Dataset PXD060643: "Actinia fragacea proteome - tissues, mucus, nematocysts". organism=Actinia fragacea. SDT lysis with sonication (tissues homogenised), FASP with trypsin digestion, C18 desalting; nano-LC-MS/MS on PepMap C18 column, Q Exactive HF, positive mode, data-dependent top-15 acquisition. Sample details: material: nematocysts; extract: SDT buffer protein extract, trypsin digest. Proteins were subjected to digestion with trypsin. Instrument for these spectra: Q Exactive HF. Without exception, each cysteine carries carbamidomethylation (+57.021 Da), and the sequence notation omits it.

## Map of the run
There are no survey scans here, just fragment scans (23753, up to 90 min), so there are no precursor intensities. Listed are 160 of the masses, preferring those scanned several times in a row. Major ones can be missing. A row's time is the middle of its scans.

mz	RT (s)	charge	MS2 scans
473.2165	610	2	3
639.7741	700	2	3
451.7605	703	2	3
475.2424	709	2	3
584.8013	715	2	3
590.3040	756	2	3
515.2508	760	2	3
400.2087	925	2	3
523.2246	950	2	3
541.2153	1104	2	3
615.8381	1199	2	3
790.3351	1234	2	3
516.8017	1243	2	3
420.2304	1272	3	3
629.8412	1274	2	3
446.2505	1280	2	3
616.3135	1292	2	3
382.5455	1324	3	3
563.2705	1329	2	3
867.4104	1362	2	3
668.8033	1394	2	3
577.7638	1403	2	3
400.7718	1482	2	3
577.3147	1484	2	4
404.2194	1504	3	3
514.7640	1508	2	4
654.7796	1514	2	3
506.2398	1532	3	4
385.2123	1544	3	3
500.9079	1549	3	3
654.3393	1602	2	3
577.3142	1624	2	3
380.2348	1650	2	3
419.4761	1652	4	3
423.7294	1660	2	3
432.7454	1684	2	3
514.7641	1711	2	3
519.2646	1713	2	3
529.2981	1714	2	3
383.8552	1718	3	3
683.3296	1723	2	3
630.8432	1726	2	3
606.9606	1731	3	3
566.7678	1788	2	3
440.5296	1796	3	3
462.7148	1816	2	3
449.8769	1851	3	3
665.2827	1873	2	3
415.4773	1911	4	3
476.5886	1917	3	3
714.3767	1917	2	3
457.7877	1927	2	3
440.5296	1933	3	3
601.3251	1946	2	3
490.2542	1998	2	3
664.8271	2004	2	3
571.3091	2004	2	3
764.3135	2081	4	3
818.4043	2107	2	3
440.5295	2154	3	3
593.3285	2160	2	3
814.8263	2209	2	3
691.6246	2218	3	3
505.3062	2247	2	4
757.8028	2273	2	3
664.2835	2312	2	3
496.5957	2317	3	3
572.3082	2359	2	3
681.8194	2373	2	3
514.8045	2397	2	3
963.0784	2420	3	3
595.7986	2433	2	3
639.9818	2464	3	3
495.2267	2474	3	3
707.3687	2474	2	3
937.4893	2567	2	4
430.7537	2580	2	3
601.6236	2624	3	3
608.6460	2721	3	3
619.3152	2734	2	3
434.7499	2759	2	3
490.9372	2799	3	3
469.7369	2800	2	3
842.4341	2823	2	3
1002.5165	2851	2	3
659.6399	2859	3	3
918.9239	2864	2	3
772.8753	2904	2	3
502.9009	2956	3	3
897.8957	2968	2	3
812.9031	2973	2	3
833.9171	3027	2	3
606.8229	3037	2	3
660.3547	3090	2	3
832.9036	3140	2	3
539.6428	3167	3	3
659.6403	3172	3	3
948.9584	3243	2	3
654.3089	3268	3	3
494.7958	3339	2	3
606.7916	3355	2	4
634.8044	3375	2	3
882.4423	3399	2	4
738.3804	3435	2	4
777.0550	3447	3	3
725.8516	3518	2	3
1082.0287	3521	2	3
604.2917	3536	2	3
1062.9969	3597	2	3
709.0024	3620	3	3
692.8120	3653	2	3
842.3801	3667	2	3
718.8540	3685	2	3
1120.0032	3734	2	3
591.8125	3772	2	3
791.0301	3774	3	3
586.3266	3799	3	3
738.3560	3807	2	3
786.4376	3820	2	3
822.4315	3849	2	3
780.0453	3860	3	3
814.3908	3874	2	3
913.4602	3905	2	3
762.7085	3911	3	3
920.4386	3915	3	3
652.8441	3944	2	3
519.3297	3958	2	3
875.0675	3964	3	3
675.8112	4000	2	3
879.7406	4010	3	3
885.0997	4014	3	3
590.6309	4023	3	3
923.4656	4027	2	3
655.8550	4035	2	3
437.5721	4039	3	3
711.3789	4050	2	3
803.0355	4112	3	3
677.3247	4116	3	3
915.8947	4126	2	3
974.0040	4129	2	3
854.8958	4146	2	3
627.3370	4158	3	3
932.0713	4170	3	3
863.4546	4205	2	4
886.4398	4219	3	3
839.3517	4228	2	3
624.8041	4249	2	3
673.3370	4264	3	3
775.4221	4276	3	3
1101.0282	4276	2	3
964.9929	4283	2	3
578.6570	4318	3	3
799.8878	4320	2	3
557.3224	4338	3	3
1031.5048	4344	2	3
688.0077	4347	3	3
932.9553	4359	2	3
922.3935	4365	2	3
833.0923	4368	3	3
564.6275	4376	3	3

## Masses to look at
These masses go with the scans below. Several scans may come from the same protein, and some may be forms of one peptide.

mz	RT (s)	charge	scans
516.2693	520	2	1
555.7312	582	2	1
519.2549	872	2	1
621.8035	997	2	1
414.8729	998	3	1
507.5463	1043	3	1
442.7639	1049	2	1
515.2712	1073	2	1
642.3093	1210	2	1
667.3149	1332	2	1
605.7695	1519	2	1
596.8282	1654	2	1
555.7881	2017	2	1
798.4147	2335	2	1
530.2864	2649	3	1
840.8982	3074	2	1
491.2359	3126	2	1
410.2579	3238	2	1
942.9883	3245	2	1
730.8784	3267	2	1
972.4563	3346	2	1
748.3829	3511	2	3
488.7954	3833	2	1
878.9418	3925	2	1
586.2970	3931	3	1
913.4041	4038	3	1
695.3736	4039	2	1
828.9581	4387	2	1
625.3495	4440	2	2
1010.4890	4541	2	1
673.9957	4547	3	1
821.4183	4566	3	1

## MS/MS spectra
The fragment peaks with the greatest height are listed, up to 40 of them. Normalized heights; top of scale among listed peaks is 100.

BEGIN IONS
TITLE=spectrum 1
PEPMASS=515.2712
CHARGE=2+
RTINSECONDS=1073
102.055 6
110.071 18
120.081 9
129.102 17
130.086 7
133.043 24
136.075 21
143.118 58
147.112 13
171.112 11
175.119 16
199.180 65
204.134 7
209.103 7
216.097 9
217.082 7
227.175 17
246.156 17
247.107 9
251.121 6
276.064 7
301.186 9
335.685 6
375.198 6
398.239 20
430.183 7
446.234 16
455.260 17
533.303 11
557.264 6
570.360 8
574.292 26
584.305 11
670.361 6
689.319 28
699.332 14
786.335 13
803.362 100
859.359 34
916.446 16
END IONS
Peak identities:
803.36 y7
199.18 a2
689.32 y6
574.29 y5
246.16 y2
227.18 b2
916.45 y8
446.23 y4
175.12 y1
786.34 y7-17
584.31 b5
375.20 y3
102.06 immonium E
557.26 y5-17
Best match: LLNDQAEAR, confident

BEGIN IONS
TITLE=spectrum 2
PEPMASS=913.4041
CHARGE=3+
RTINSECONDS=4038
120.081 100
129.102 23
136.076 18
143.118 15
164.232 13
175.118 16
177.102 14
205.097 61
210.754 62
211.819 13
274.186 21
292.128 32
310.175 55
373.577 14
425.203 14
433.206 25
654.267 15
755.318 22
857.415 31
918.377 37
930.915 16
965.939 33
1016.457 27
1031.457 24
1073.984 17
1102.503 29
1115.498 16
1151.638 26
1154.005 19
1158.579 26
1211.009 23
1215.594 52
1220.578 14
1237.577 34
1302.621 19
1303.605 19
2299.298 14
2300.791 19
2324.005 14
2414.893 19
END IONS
Peak identities:
120.08 immonium F
205.10 b2
310.18 y2
1215.59 y10
918.38 y7
965.94 y17(2+)
1102.50 y9
1016.46 y18(2+)
433.21 b4
1031.46 y8
129.10 y1-18
1211.01 y21(2+)
755.32 y6
1302.62 y11
136.08 immonium Y
654.27 y5
177.10 a2
425.20 y3
Best match: FGLDCNTADFTGHSLALYTNDDYK, confident

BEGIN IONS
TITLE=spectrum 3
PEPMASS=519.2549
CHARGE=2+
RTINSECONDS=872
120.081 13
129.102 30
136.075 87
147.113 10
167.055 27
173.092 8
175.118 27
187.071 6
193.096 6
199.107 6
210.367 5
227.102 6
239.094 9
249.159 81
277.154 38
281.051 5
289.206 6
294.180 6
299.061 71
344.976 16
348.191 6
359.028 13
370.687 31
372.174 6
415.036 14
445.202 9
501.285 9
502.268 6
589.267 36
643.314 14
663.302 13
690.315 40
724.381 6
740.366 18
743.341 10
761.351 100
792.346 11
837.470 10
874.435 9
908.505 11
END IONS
Peak identities:
761.35 y8
136.08 immonium Y
249.16 a2
690.32 y7
277.15 b2
589.27 y6
175.12 y1
743.34 y8-18
874.44 y9
173.09 internal AT
348.19 b3
502.27 b5-18
372.17 y8-18(2+)
Best match: YLATAGGNDR, confident

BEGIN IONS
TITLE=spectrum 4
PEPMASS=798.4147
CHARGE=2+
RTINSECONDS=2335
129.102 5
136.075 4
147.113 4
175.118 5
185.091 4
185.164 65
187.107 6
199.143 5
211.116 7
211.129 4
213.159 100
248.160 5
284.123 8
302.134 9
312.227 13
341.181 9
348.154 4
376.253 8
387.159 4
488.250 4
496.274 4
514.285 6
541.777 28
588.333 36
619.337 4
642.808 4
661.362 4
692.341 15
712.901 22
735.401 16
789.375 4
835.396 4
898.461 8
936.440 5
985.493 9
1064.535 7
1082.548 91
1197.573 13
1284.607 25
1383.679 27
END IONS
Peak identities:
213.16 b2
1082.55 y9
185.16 a2
588.33 y5
541.78 y9(2+)
1383.68 y12
1284.61 y11
735.40 y6
692.34 y12(2+)
1197.57 y10
312.23 b3
302.13 internal VSD
341.18 internal PDK
985.49 y8
376.25 y3
898.46 y7
284.12 internal VSD-18
1064.54 y9-18
187.11 internal VS
514.29 b5
199.14 internal VV
248.16 y2
129.10 y1-18
496.27 b5-18
185.09 internal PS
136.08 immonium Y
348.15 internal PSY
488.25 internal FPDK
642.81 y11(2+)
147.11 y1
Best match: IVVSDPSYFPDKTK, probable

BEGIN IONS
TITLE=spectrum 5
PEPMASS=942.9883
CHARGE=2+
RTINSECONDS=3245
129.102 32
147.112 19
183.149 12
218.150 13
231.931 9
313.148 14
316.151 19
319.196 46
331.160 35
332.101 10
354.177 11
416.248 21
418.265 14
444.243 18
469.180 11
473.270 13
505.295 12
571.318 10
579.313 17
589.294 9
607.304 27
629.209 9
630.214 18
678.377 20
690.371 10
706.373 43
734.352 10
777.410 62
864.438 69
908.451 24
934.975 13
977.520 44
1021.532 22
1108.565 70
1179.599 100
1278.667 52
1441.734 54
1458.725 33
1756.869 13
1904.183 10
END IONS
Peak identities:
1179.60 y12
1108.57 b10
864.44 y9
777.41 b7
1441.73 y14
1278.67 y13
319.20 y3
977.52 y10
706.37 b6
331.16 b3
129.10 y1-18
607.30 b5
908.45 b8
1021.53 b9
416.25 a4
678.38 a6
316.15 internal SDI
147.11 y1
444.24 b4
579.31 a5
313.15 b3-18
418.27 y4
1756.87 y17
218.15 y2
505.30 y5
734.35 b14(2+)
690.37 y7
589.29 b5-18
Best match: KSDIYVAMLSSANSVTAK, confident

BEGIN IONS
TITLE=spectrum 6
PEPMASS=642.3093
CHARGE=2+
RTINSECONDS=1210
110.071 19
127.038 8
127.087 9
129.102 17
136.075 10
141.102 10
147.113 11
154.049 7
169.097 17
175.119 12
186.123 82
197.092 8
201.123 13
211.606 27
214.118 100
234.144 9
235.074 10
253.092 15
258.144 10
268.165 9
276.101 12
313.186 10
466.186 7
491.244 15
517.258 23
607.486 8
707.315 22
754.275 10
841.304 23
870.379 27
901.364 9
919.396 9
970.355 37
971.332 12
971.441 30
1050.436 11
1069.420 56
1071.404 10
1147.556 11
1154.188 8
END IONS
Peak identities:
214.12 b2
186.12 a2
870.38 y7
707.32 y6
129.10 y1-18
491.24 y4
201.12 internal VT
147.11 y1
136.08 immonium Y
258.14 y2-17
313.19 b3
197.09 b2-17
Best match: VNVTYSETDQK, confident

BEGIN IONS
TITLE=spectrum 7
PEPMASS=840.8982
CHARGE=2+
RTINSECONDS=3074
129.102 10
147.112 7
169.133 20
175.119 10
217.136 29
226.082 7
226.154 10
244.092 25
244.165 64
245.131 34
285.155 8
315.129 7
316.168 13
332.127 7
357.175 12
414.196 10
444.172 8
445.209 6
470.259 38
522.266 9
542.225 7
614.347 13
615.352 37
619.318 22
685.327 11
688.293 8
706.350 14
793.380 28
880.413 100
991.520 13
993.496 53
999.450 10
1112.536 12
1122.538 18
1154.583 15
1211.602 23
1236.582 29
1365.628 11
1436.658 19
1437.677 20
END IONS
Peak identities:
880.41 y8
993.50 y9
245.13 b2
1236.58 y11
217.14 a2
793.38 y7
244.09 internal EN
619.32 y5
1436.66 y13
1122.54 y10
706.35 y6
316.17 b3
357.18 internal NEI
1365.63 y12
175.12 y1
522.27 y4
444.17 internal AENE
688.29 b6
315.13 internal AEN
542.23 b5-17
226.08 internal EN-18
332.13 internal MAE
445.21 b4
Best match: LMAENEISSSPFAER, confident

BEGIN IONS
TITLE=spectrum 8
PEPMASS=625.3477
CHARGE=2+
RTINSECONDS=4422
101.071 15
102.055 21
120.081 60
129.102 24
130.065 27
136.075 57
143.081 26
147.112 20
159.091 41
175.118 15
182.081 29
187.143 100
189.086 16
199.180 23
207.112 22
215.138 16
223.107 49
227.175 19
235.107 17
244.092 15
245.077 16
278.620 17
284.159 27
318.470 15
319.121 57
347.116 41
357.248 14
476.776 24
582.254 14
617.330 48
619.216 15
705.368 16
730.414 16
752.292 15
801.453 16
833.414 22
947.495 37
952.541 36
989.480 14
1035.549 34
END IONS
Peak identities:
187.14 a2
120.08 immonium F
617.33 y5
1035.55 y9
284.16 b3-18
129.10 y1-18
102.06 immonium E
147.11 y1
801.45 y7
215.14 b2
730.41 b7
Best match: TLSFALPLMEK, confident

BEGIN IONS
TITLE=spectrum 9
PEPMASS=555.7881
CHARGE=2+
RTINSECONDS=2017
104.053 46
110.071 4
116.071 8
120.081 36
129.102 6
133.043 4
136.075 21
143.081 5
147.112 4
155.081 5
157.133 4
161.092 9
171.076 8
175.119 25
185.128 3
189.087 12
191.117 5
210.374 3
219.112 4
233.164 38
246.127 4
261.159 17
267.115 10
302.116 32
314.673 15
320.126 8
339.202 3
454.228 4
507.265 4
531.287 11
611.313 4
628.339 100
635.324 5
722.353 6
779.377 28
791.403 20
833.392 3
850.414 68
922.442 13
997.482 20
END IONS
Peak identities:
850.41 y8
233.16 a2
120.08 immonium F
779.38 y7
175.12 y1
997.48 y9
261.16 b2
722.35 y6
635.32 y5
507.27 y4
833.39 y8-17
Best match: IFAGSQNFAR, confident

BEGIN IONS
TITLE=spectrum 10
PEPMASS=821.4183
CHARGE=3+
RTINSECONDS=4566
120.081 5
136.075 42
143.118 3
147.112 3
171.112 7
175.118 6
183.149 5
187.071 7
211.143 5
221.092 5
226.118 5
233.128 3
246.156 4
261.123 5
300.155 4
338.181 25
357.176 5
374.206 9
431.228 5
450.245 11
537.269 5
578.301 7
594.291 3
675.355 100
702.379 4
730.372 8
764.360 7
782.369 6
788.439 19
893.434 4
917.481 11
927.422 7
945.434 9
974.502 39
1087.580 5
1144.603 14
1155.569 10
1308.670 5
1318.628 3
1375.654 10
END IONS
Peak identities:
675.36 y6
136.08 immonium Y
974.50 y9
338.18 y6(2+)
788.44 y7
1144.60 y11
917.48 y8
450.25 y4
1375.65 b12
1155.57 b10
374.21 internal PYL
945.43 b8
578.30 y5
187.07 internal GE
927.42 b8-18
764.36 b7-18
171.11 internal GL
175.12 y1
782.37 b7
431.23 internal PLYG
183.15 internal PL-28
211.14 internal PL
221.09 b2
261.12 internal PY
120.08 immonium F
226.12 internal PQ
1087.58 y10
357.18 internal GLGE
537.27 internal PYLY
300.16 internal LGE
246.16 y2
143.12 internal GL-28
233.13 internal PY-28
1318.63 b11
Best match: YGTSPYLYPLYGLGELPQGFAR, confident

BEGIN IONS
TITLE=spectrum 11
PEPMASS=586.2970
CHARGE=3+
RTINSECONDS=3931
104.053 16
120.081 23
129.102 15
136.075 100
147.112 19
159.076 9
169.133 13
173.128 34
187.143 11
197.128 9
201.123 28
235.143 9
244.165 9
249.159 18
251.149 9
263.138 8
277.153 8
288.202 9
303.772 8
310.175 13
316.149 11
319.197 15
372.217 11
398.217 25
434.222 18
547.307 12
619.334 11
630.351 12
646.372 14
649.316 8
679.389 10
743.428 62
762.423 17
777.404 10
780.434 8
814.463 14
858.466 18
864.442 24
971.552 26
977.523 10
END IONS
Compared with scan 5, this peptide measures about 128.09 Da lighter. Recurring here: scan 5's y1, y3, y9 and y10. Moved by the same mass: that scan's b4 to 316.15 (b3 here), b7 to 649.32 (b6 here).
Peak identities:
136.08 immonium Y
201.12 y2-17
864.44 y9
147.11 y1
104.05 immonium M
319.20 y3
129.10 y1-18
310.18 y6(2+)
316.15 b3
619.33 y6
977.52 y10
777.40 y8
649.32 b6
Best match: SDIYVAMLSSANSVTAK, confident

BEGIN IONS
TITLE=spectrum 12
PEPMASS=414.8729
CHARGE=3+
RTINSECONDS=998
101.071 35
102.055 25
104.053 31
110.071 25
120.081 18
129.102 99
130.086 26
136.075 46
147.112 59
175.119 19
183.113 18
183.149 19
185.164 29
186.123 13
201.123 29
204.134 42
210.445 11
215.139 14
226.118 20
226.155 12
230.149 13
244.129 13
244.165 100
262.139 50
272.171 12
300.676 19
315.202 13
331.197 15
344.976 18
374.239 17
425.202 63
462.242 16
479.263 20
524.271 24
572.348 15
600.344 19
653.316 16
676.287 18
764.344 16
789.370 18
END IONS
Peak identities:
129.10 y1-18
425.20 y3
147.11 y1
262.14 y2
136.08 immonium Y
101.07 immonium Q
104.05 immonium M
130.09 y1-17
102.06 immonium E
524.27 y4
462.24 b4
764.34 y6-17
653.32 y5
331.20 b3
244.13 y2-18
230.15 b2
Best match: KTTMQEVYDK, confident

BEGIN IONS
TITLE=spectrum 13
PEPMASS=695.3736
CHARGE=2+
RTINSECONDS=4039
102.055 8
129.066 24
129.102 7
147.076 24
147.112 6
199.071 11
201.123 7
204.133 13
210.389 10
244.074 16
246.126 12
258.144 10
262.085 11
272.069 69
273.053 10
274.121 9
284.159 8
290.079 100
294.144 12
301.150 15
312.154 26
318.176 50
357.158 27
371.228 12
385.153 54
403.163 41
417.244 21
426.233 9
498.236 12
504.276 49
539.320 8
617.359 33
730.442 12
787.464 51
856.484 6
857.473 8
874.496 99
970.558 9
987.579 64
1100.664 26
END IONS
Peak identities:
290.08 b2
874.50 y9
272.07 b2-18
987.58 y10
385.15 b3-18
787.46 y8
318.18 y3
504.28 y5
403.16 b3
617.36 y6
1100.66 y11
417.24 y4
301.15 y3-17
204.13 y2
730.44 y7
246.13 internal CI-28
498.24 b4-18
371.23 internal ILSG
262.09 a2
258.14 internal LSG
970.56 y10-17
274.12 internal CI
857.47 y9-17
102.06 a1
201.12 internal LS
129.10 y1-18
147.11 y1
856.48 y9-18
Best match: ECILSGLLSVNGK, confident

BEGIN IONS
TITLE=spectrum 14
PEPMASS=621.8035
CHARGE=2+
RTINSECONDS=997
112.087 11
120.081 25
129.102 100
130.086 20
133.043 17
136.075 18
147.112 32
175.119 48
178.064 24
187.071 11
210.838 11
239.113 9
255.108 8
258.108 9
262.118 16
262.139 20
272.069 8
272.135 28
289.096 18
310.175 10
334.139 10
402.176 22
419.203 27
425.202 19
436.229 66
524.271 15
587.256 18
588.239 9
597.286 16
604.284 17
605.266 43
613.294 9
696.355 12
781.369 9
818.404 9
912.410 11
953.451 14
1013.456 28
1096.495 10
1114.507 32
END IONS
Same neutral mass as scan 12, at another charge and at about the same time. Recurring here: scan 12's y1, y2, y3 and y4.
Peak identities:
129.10 y1-18
1114.51 y9
147.11 y1
1013.46 y8
262.14 y2
130.09 y1-17
425.20 y3
136.08 immonium Y
524.27 y4
912.41 y7
334.14 internal TTM
1096.50 b9
781.37 y6
613.29 parent-17(2+)
818.40 b7
Best match: KTTMQEVYDK, confident

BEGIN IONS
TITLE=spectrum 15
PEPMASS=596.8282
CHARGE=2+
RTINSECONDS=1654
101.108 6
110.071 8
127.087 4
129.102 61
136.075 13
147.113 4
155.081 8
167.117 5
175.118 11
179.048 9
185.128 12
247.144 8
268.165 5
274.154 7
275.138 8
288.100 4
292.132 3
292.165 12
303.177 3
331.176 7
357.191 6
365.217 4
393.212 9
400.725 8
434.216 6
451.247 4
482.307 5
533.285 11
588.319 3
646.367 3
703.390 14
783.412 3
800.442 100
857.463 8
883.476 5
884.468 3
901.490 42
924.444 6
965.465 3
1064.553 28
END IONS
Peak identities:
800.44 y8
901.49 y9
1064.55 y10
703.39 y7
136.08 immonium Y
292.17 b2
175.12 y1
533.29 y5
393.21 b3
155.08 internal PG
275.14 b2-17
400.73 y8(2+)
274.15 b2-18
101.11 a1
434.22 y4
883.48 y9-18
268.17 internal PGI
127.09 internal PG-28
365.22 a3
451.25 y9(2+)
783.41 y8-17
588.32 parent-17(2+)
646.37 y6
884.47 y9-17
303.18 y3
Best match: KYTPGIVMGAR, confident

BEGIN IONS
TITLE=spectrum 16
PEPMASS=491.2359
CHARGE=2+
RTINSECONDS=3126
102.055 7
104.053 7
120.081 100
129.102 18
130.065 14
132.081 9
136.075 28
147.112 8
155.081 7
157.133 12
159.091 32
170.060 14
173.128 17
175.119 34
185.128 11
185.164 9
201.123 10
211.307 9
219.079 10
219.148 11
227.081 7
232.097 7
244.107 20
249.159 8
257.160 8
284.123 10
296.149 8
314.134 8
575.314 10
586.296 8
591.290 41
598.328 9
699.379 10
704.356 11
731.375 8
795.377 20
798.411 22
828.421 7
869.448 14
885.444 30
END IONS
Peak identities:
120.08 immonium F
591.29 y5
175.12 y1
159.09 immonium W
244.11 b2
795.38 y7
296.15 y5(2+)
104.05 immonium M
Best match: WGFPMTSR, confident

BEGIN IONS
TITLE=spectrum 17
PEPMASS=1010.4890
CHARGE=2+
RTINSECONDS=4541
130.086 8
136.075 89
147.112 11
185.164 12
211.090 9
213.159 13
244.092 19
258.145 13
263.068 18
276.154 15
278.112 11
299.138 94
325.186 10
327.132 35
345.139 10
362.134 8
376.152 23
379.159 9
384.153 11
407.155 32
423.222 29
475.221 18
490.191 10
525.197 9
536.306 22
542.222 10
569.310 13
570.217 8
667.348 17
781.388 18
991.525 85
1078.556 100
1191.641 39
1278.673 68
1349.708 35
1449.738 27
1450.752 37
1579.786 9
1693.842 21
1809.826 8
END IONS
Peak identities:
1078.56 y9
299.14 a2
136.08 immonium Y
991.53 y8
1278.67 y11
1191.64 y10
1450.75 y13
327.13 b2
1349.71 y12
407.16 internal YGGE
423.22 y3
536.31 y4
1693.84 y16
244.09 internal GGE
781.39 y6
667.35 y5
276.15 y2
258.15 y2-18
569.31 internal PLNML
147.11 y1
278.11 internal YGG
384.15 b3
345.14 internal GGET
325.19 internal PLN
542.22 a5
1579.79 y14
570.22 b5
130.09 y1-17
Best match: YYGGETASLSPLNMLFEK, confident

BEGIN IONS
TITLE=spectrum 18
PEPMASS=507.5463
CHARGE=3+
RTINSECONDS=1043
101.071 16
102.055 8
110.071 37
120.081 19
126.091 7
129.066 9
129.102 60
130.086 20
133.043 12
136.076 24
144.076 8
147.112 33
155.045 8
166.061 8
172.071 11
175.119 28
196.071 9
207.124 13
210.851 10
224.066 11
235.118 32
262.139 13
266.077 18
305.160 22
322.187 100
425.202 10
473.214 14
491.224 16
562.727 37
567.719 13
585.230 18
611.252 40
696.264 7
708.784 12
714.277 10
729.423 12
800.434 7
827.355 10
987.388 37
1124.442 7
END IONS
Peak identities:
129.10 y1-18
611.25 y9(2+)
562.73 y8(2+)
987.39 y7
110.07 immonium H
147.11 y1
235.12 internal PH
136.08 immonium Y
130.09 y1-17
585.23 y4
101.07 immonium Q
207.12 internal PH-28
262.14 y2
133.04 immonium C(cam)
172.07 b2
714.28 y5
827.36 y6
425.20 y3
102.06 immonium E
144.08 a2
155.05 b2-17
1124.44 y8
696.26 y5-18
Best match: NGQPHCLECYDK, confident

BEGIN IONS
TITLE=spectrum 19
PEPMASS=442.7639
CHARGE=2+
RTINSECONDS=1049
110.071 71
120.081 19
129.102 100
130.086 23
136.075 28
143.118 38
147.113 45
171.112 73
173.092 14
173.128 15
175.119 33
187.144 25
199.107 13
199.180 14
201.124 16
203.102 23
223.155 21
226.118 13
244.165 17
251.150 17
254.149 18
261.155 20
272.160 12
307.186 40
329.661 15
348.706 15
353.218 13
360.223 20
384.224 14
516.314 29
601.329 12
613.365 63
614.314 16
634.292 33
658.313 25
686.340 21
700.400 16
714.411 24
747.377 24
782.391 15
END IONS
Peak identities:
129.10 y1-18
171.11 b2
613.37 y6
147.11 y1
307.19 y6(2+)
143.12 a2
516.31 y5
714.41 y7
130.09 y1-17
360.22 y3
261.16 y2
254.15 b3-18
244.17 a3
348.71 y7-18(2+)
384.22 y8-18(2+)
173.09 internal AT
199.11 internal TP
353.22 internal PGVV
272.16 b3
Best match: VATPGVVNK, confident

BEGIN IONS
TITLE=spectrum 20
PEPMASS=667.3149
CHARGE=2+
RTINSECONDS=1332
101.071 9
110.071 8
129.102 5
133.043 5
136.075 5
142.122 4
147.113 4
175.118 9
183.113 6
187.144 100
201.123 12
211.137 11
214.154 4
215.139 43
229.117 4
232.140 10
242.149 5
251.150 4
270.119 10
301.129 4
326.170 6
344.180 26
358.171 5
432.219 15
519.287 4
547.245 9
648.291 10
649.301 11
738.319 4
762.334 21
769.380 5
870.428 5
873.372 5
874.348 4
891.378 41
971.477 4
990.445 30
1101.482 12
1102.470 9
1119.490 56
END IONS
Peak identities:
187.14 a2
1119.49 y10
215.14 b2
891.38 y8
990.45 y9
344.18 b3
762.33 y7
432.22 y4
1101.48 y10-18
201.12 internal EV-28
648.29 y6
232.14 y2
175.12 y1
547.25 y5
326.17 b3-18
873.37 y8-18
874.35 y8-17
229.12 internal EV
Best match: TIEVENTDAEGR, confident

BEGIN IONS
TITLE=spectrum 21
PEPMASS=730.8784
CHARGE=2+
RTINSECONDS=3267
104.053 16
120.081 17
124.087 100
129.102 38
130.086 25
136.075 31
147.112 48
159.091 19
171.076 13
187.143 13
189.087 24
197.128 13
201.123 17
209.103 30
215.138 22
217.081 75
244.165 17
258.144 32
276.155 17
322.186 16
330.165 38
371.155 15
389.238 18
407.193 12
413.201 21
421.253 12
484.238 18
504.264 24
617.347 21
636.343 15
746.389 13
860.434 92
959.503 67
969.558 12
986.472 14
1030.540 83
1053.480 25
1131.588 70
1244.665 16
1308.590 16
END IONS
Peak identities:
860.43 y7
1030.54 y9
217.08 b2
1131.59 y10
959.50 y8
147.11 y1
330.17 b3
129.10 y1-18
258.14 y2-18
130.09 y1-17
189.09 a2
504.26 y4
215.14 internal LT
413.20 b4-18
617.35 y5
389.24 y3
484.24 b5-18
276.16 y2
1244.67 y11
187.14 internal LT-28
197.13 internal LT-18
746.39 y6
Best match: TDLTAVNELDLEK, confident

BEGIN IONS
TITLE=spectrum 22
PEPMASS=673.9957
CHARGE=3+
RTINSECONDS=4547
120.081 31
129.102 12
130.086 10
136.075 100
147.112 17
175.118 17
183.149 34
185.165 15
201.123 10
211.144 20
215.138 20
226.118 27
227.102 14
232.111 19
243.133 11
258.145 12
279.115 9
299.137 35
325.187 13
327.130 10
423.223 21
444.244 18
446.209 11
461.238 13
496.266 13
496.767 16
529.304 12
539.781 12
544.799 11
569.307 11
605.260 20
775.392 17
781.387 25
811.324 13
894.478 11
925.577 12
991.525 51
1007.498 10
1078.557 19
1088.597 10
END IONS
Same neutral mass as scan 17, in a different charge state and at about the same time. The peaks in common include that scan's b2, y1, y3, y6, y8 and y9.
Peak identities:
136.08 immonium Y
991.53 y8
299.14 a2
183.15 internal PL-28
120.08 immonium F
781.39 y6
423.22 y3
211.14 internal PL
1078.56 y9
147.11 y1
496.77 y8(2+) 13C
496.27 y8(2+)
325.19 internal PLN
811.32 b8-18
539.78 y9(2+)
258.15 y2-18
129.10 y1-18
894.48 y7
569.31 internal PLNML
130.09 y1-17
327.13 b2
201.12 internal SL
Best match: YYGGETASLSPLNMLFEK, probable

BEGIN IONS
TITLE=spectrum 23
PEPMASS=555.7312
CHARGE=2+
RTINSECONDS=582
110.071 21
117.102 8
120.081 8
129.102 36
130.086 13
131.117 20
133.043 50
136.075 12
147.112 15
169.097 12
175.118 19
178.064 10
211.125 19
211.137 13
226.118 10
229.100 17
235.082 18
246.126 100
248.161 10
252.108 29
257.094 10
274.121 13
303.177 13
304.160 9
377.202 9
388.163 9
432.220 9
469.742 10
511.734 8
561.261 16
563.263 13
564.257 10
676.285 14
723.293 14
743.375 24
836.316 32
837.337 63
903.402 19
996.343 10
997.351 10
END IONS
Peak identities:
246.13 a2
837.34 y7
133.04 a1
129.10 y1-18
147.11 y1
723.29 y6
274.12 b2
563.26 y5
130.09 y1-17
248.16 y2
377.20 y3
388.16 b3
Best match: CLNCGEETK, confident

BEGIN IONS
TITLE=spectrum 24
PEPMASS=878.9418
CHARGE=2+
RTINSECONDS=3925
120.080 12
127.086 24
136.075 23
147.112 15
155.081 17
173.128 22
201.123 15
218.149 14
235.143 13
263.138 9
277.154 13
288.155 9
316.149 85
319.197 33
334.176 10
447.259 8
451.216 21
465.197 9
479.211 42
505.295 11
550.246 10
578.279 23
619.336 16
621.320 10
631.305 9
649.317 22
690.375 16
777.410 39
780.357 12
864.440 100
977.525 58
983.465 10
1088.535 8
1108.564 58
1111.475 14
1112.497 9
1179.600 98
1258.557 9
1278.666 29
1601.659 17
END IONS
Same neutral mass as scan 11, at another charge and at about the same time. Shared peaks include scan 11's b3, b6, y1, y3, y6, y8, y9 and y10.
Peak identities:
864.44 y9
1179.60 y12
316.15 b3
1108.56 y11
977.53 y10
479.21 b4
777.41 y8
319.20 y3
1278.67 y13
578.28 b5
136.08 immonium Y
649.32 b6
451.22 a4
690.38 y7
619.34 y6
201.12 y2-17
147.11 y1
218.15 y2
235.14 internal YV-28
277.15 internal IY
780.36 b7
505.30 y5
621.32 a6
334.18 internal YVA
263.14 internal YV
288.16 a3
631.31 b6-18
447.26 internal IYVA
Best match: SDIYVAMLSSANSVTAK, confident

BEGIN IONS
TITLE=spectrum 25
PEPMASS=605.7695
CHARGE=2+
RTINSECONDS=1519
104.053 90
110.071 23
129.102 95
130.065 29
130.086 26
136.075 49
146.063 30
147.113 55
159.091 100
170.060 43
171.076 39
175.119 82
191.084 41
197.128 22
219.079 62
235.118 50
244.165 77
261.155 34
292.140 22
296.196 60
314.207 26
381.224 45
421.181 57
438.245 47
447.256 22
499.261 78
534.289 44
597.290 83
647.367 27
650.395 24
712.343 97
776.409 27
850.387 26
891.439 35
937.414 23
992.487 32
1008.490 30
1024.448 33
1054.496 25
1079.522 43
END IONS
Peak identities:
159.09 immonium W
129.10 y1-18
244.17 y2
147.11 y1
136.08 immonium Y
1024.45 y9
130.09 y1-17
Best match: WGCTNNAYPK, probable
Further peaks fit a co-eluting peptide: MSTDEISSVNK/2 at m/z 605.79, with b2 219.08, y2 261.16, y4 447.26, y5 534.29, y7 776.41, y8 891.44, y9 992.49, y10 1079.52

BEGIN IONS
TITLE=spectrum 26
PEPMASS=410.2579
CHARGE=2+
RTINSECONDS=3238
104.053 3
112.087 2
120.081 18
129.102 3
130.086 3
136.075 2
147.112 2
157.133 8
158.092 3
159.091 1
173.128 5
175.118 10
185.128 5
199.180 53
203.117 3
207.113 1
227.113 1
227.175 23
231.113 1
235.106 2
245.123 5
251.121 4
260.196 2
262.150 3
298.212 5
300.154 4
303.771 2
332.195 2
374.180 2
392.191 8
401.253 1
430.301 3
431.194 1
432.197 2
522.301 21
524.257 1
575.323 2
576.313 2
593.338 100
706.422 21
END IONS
Peak identities:
593.34 y5
199.18 a2
227.18 b2
522.30 y4
706.42 y6
120.08 immonium F
175.12 y1
157.13 internal LA-28
392.19 y3-17
185.13 internal LA
245.12 y2-17
298.21 b3
262.15 y2
158.09 y1-17
235.11 internal FS
575.32 y5-18
332.20 internal AIF
576.31 y5-17
112.09 immonium R-17
401.25 parent-18(2+)
207.11 internal FS-28
Best match: LLAIFSR, confident

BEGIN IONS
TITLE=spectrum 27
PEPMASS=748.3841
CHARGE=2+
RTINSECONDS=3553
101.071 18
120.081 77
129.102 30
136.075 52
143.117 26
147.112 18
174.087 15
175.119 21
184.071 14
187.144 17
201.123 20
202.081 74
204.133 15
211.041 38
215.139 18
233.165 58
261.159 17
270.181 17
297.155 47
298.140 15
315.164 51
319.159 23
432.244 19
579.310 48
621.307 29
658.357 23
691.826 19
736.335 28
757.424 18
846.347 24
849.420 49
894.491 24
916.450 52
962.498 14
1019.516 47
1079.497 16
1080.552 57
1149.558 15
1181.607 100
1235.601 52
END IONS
Peak identities:
120.08 immonium F
233.17 a2
1235.60 y12
849.42 y8
1019.52 y10
621.31 y6
736.34 y7
175.12 y1
101.07 immonium Q
261.16 b2
962.50 y9
Best match: FLSEGIIDQGGGFR, confident

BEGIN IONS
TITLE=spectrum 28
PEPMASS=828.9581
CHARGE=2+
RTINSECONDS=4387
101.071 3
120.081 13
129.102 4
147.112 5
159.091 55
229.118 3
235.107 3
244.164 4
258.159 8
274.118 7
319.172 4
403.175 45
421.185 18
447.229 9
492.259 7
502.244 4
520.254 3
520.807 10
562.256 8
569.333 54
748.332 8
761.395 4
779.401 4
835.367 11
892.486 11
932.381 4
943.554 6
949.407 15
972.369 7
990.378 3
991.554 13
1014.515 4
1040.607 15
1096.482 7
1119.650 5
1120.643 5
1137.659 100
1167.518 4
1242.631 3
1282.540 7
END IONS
Peak identities:
1137.66 y11
159.09 immonium W
569.33 y11(2+)
403.18 b3-18
421.19 b3
1040.61 y10
120.08 immonium F
520.81 y10(2+)
492.26 a4
274.12 internal SW
943.55 y9
147.11 y1
1120.64 y11-18 13C
1119.65 y11-18
502.24 b4-18
129.10 y1-18
235.11 b2
101.07 immonium Q
520.25 b4
Best match: FSWVPPGLNQATLVK, probable
Further peaks fit a co-eluting peptide: MAQEQEEGSVLDAFNSWDQSGR/3 at m/z 828.70, with y3 319.17, y4 447.23, y5 562.26, y6 748.33, y7 835.37, y8 949.41, b9 990.38, y9 1096.48, y10 1167.52, y11 1282.54

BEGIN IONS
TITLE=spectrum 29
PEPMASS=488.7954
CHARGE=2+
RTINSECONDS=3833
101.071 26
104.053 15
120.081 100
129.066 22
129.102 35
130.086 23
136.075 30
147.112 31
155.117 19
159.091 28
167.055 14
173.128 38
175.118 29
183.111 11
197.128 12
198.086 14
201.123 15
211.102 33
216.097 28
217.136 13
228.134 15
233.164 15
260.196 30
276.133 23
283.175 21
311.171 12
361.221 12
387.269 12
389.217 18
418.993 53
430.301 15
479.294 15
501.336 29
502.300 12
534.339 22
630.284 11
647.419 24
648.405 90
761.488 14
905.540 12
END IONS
Peak identities:
120.08 immonium F
648.41 y6
173.13 internal SI-28
129.10 y1-18
147.11 y1
260.20 y2
501.34 y5
216.10 b3
101.07 a2
130.09 y1-17
276.13 internal FAG
129.07 b2
389.22 internal IFAG
430.30 y4
201.12 internal SI
761.49 y7
198.09 b3-18
905.54 y9
311.17 b4-18
183.11 internal SI-18
Best match: AGSIFAGLLK, confident

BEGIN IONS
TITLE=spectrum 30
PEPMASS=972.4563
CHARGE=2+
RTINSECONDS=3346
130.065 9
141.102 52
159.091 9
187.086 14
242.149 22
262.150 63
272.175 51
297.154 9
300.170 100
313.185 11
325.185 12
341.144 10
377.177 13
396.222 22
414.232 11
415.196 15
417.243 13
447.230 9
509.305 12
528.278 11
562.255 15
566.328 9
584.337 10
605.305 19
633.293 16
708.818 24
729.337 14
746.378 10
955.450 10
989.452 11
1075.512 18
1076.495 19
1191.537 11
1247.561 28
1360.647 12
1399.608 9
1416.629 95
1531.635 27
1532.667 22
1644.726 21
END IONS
Peak identities:
300.17 b2
1416.63 y13
262.15 y2
272.18 a2
708.82 y13(2+)
1644.73 y15
1076.50 y10
633.29 y6
562.26 y5
415.20 internal WLD
377.18 y3
989.45 y9
528.28 b4
341.14 internal PNE
955.45 b8
746.38 y7
1399.61 y13-17
159.09 immonium W
Best match: IWLDPNESNEIANAN[+0.9840]SR, probable; IWLDPNESNEIAN[+0.9840]ANSR, unlikely

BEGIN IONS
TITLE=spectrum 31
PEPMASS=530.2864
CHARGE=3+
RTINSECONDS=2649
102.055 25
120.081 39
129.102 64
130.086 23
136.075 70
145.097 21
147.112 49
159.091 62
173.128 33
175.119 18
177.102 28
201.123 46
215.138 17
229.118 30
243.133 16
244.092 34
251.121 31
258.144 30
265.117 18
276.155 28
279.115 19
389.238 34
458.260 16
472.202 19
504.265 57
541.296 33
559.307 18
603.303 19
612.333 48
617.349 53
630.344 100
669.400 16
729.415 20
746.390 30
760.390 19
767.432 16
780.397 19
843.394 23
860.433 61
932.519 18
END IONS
Relative to scan 21, the neutral mass is about 128.10 Da heavier. The peaks in common include that scan's y1, y2, y3, y4, y5, y6 and y7. Shifted by that mass: scan 21's b3 to 458.26 (b4 here).
Peak identities:
630.34 b6
129.10 y1-18
860.43 y7
504.27 y4
617.35 y5
147.11 y1
612.33 b6-18
201.12 internal DL-28
389.24 y3
244.09 internal NE
541.30 b5-18
258.14 y2-18
746.39 y6
229.12 internal DL
276.16 y2
102.06 immonium E
130.09 y1-17
729.42 b7
472.20 internal NELD
559.31 b5
215.14 internal LT
243.13 internal EL
458.26 b4
Best match: KTDLTAVNELDLEK, confident

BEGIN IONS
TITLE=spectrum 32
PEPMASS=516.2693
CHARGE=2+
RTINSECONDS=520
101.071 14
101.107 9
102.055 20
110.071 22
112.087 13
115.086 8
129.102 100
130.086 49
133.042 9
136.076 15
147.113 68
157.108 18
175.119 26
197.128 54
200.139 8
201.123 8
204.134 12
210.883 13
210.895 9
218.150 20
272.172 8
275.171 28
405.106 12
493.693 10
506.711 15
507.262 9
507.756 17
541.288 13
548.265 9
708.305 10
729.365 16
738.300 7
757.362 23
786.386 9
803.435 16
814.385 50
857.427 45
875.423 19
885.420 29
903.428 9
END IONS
Peak identities:
129.10 y1-18
147.11 y1
814.39 b8
130.09 y1-17
857.43 a9
885.42 b9
275.17 y3
757.36 b7
102.06 immonium E
218.15 y2
875.42 y9
507.76 parent-17(2+)
729.37 a7
112.09 immonium R-17
541.29 b5
786.39 a8
507.26 parent-18(2+)
101.11 immonium K
548.27 y6
201.12 y2-17
200.14 y2-18
Best match: RPMVGSEGAK, confident

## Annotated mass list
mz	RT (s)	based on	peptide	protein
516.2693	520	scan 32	RPMVGSEGAK	Testin-like isoform X1 (A0A6P8IH80)
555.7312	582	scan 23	CLNCGEETK	UPF0587 protein v1g245604-like (A0A6P8INC1)
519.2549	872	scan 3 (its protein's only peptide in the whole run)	YLATAGGNDR	Transducin beta-like protein 2 isoform X1 (A0A6P8HL63) (rests on one peptide)
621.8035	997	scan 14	KTTMQEVYDK	Rab GDP dissociation inhibitor (A0A6P8IIN4)
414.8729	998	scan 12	KTTMQEVYDK	Rab GDP dissociation inhibitor (A0A6P8IIN4)
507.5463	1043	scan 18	NGQPHCLECYDK	Testin-like isoform X1 (A0A6P8IH80)
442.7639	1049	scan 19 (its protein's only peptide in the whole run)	VATPGVVNK	Paired box protein Pax-5-like isoform X1 (A0A6P8HQJ1) (rests on one peptide)
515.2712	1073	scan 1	LLNDQAEAR	Ribosomal protein L19 (A0A6P8HJW1)
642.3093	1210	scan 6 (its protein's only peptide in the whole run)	VNVTYSETDQK	Uncharacterized protein LOC116303273 isoform X1 (A0A6P8IQF0) (rests on one peptide)
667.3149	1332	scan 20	TIEVENTDAEGR	Cytosol aminopeptidase (A0A6P8I6X4)
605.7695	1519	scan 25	WGCTNNAYPK	Sodium/glucose cotransporter 5-like (A0A6P8IIE1)
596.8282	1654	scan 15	KYTPGIVMGAR	Tropomodulin-1-like (A0A6P8IEN3)
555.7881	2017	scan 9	IFAGSQNFAR	Cytosol aminopeptidase (A0A6P8I6X4)
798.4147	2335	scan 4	IVVSDPSYFPDKTK	Rab GDP dissociation inhibitor (A0A6P8IIN4)
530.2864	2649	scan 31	KTDLTAVNELDLEK	Tropomodulin-1-like (A0A6P8IEN3)
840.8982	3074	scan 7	LMAENEISSSPFAER	Uncharacterized protein YMR196W-like isoform X1 (A0A6P8HXD4)
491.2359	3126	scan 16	WGFPMTSR	Beta-ureidopropionase (A0A6P8HIQ9)
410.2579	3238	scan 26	LLAIFSR	Uncharacterized protein YMR196W-like isoform X1 (A0A6P8HXD4)
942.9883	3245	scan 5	KSDIYVAMLSSANSVTAK	Rab GDP dissociation inhibitor (A0A6P8IIN4)
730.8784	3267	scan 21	TDLTAVNELDLEK	Tropomodulin-1-like (A0A6P8IEN3)
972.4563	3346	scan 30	IWLDPNESNEIANAN[+0.9840]SR (site uncertain)	Ribosomal protein L19 (A0A6P8HJW1)
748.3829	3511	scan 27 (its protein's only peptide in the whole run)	FLSEGIIDQGGGFR	E3 ubiquitin-protein ligase HECTD3-like (A0A6P8IM25) (rests on one peptide)
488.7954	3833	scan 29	AGSIFAGLLK	Sodium/glucose cotransporter 5-like (A0A6P8IIE1)
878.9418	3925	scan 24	SDIYVAMLSSANSVTAK	Rab GDP dissociation inhibitor (A0A6P8IIN4)
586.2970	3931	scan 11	SDIYVAMLSSANSVTAK	Rab GDP dissociation inhibitor (A0A6P8IIN4)
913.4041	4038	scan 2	FGLDCNTADFTGHSLALYTNDDYK	Rab GDP dissociation inhibitor (A0A6P8IIN4)
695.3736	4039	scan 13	ECILSGLLSVNGK	Rab GDP dissociation inhibitor (A0A6P8IIN4)
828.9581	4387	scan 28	FSWVPPGLNQATLVK	Testin-like isoform X1 (A0A6P8IH80)
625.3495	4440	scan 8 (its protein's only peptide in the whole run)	TLSFALPLMEK	RNA helicase (A0A6P8HV40) (rests on one peptide)
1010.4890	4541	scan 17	YYGGETASLSPLNMLFEK	Rab GDP dissociation inhibitor (A0A6P8IIN4)
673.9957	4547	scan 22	YYGGETASLSPLNMLFEK	Rab GDP dissociation inhibitor (A0A6P8IIN4)
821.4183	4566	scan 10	YGTSPYLYPLYGLGELPQGFAR	Rab GDP dissociation inhibitor (A0A6P8IIN4)

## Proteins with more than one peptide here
- Scans 1 and 30: 2 peptides of Ribosomal protein L19 (LOC116290129, A0A6P8HJW1, Actinia tenebrosa). These scans cover residues 22-38 and 154-162 of its 197 residues.
- Scans 2, 4, 5, 10, 11, 12, 13, 14, 17, 22 and 24: 8 peptides of Rab GDP dissociation inhibitor (LOC116301660, A0A6P8IIN4, Actinia tenebrosa). These scans cover residues 16-28, 38-55, 164-197, 218-239, 279-292 and 329-346 of its 442 residues.
- Scans 7 and 26: 2 peptides of Uncharacterized protein YMR196W-like isoform X1 (LOC116293963, A0A6P8HXD4, Actinia tenebrosa). These scans cover residues 370-384 and 750-756 of its 941 residues.
- Scans 9 and 20: 2 peptides of Cytosol aminopeptidase (LOC116296827, A0A6P8I6X4, Actinia tenebrosa). These scans cover residues 207-216 and 372-383 of its 534 residues.
- Scans 15, 21 and 31: 3 peptides of Tropomodulin-1-like (LOC116299878, A0A6P8IEN3, Actinia tenebrosa). These scans cover residues 166-176 and 179-192 of its 389 residues.
- Scans 18, 28 and 32: 3 peptides of Testin-like isoform X1 (LOC116301239, A0A6P8IH80, Actinia tenebrosa). These scans cover residues 112-126, 136-145 and 313-324 of its 393 residues.
- Scans 25 and 29: 2 peptides of Sodium/glucose cotransporter 5-like (LOC116301626, A0A6P8IIE1, Actinia tenebrosa). These scans cover residues 319-328 and 366-375 of its 674 residues.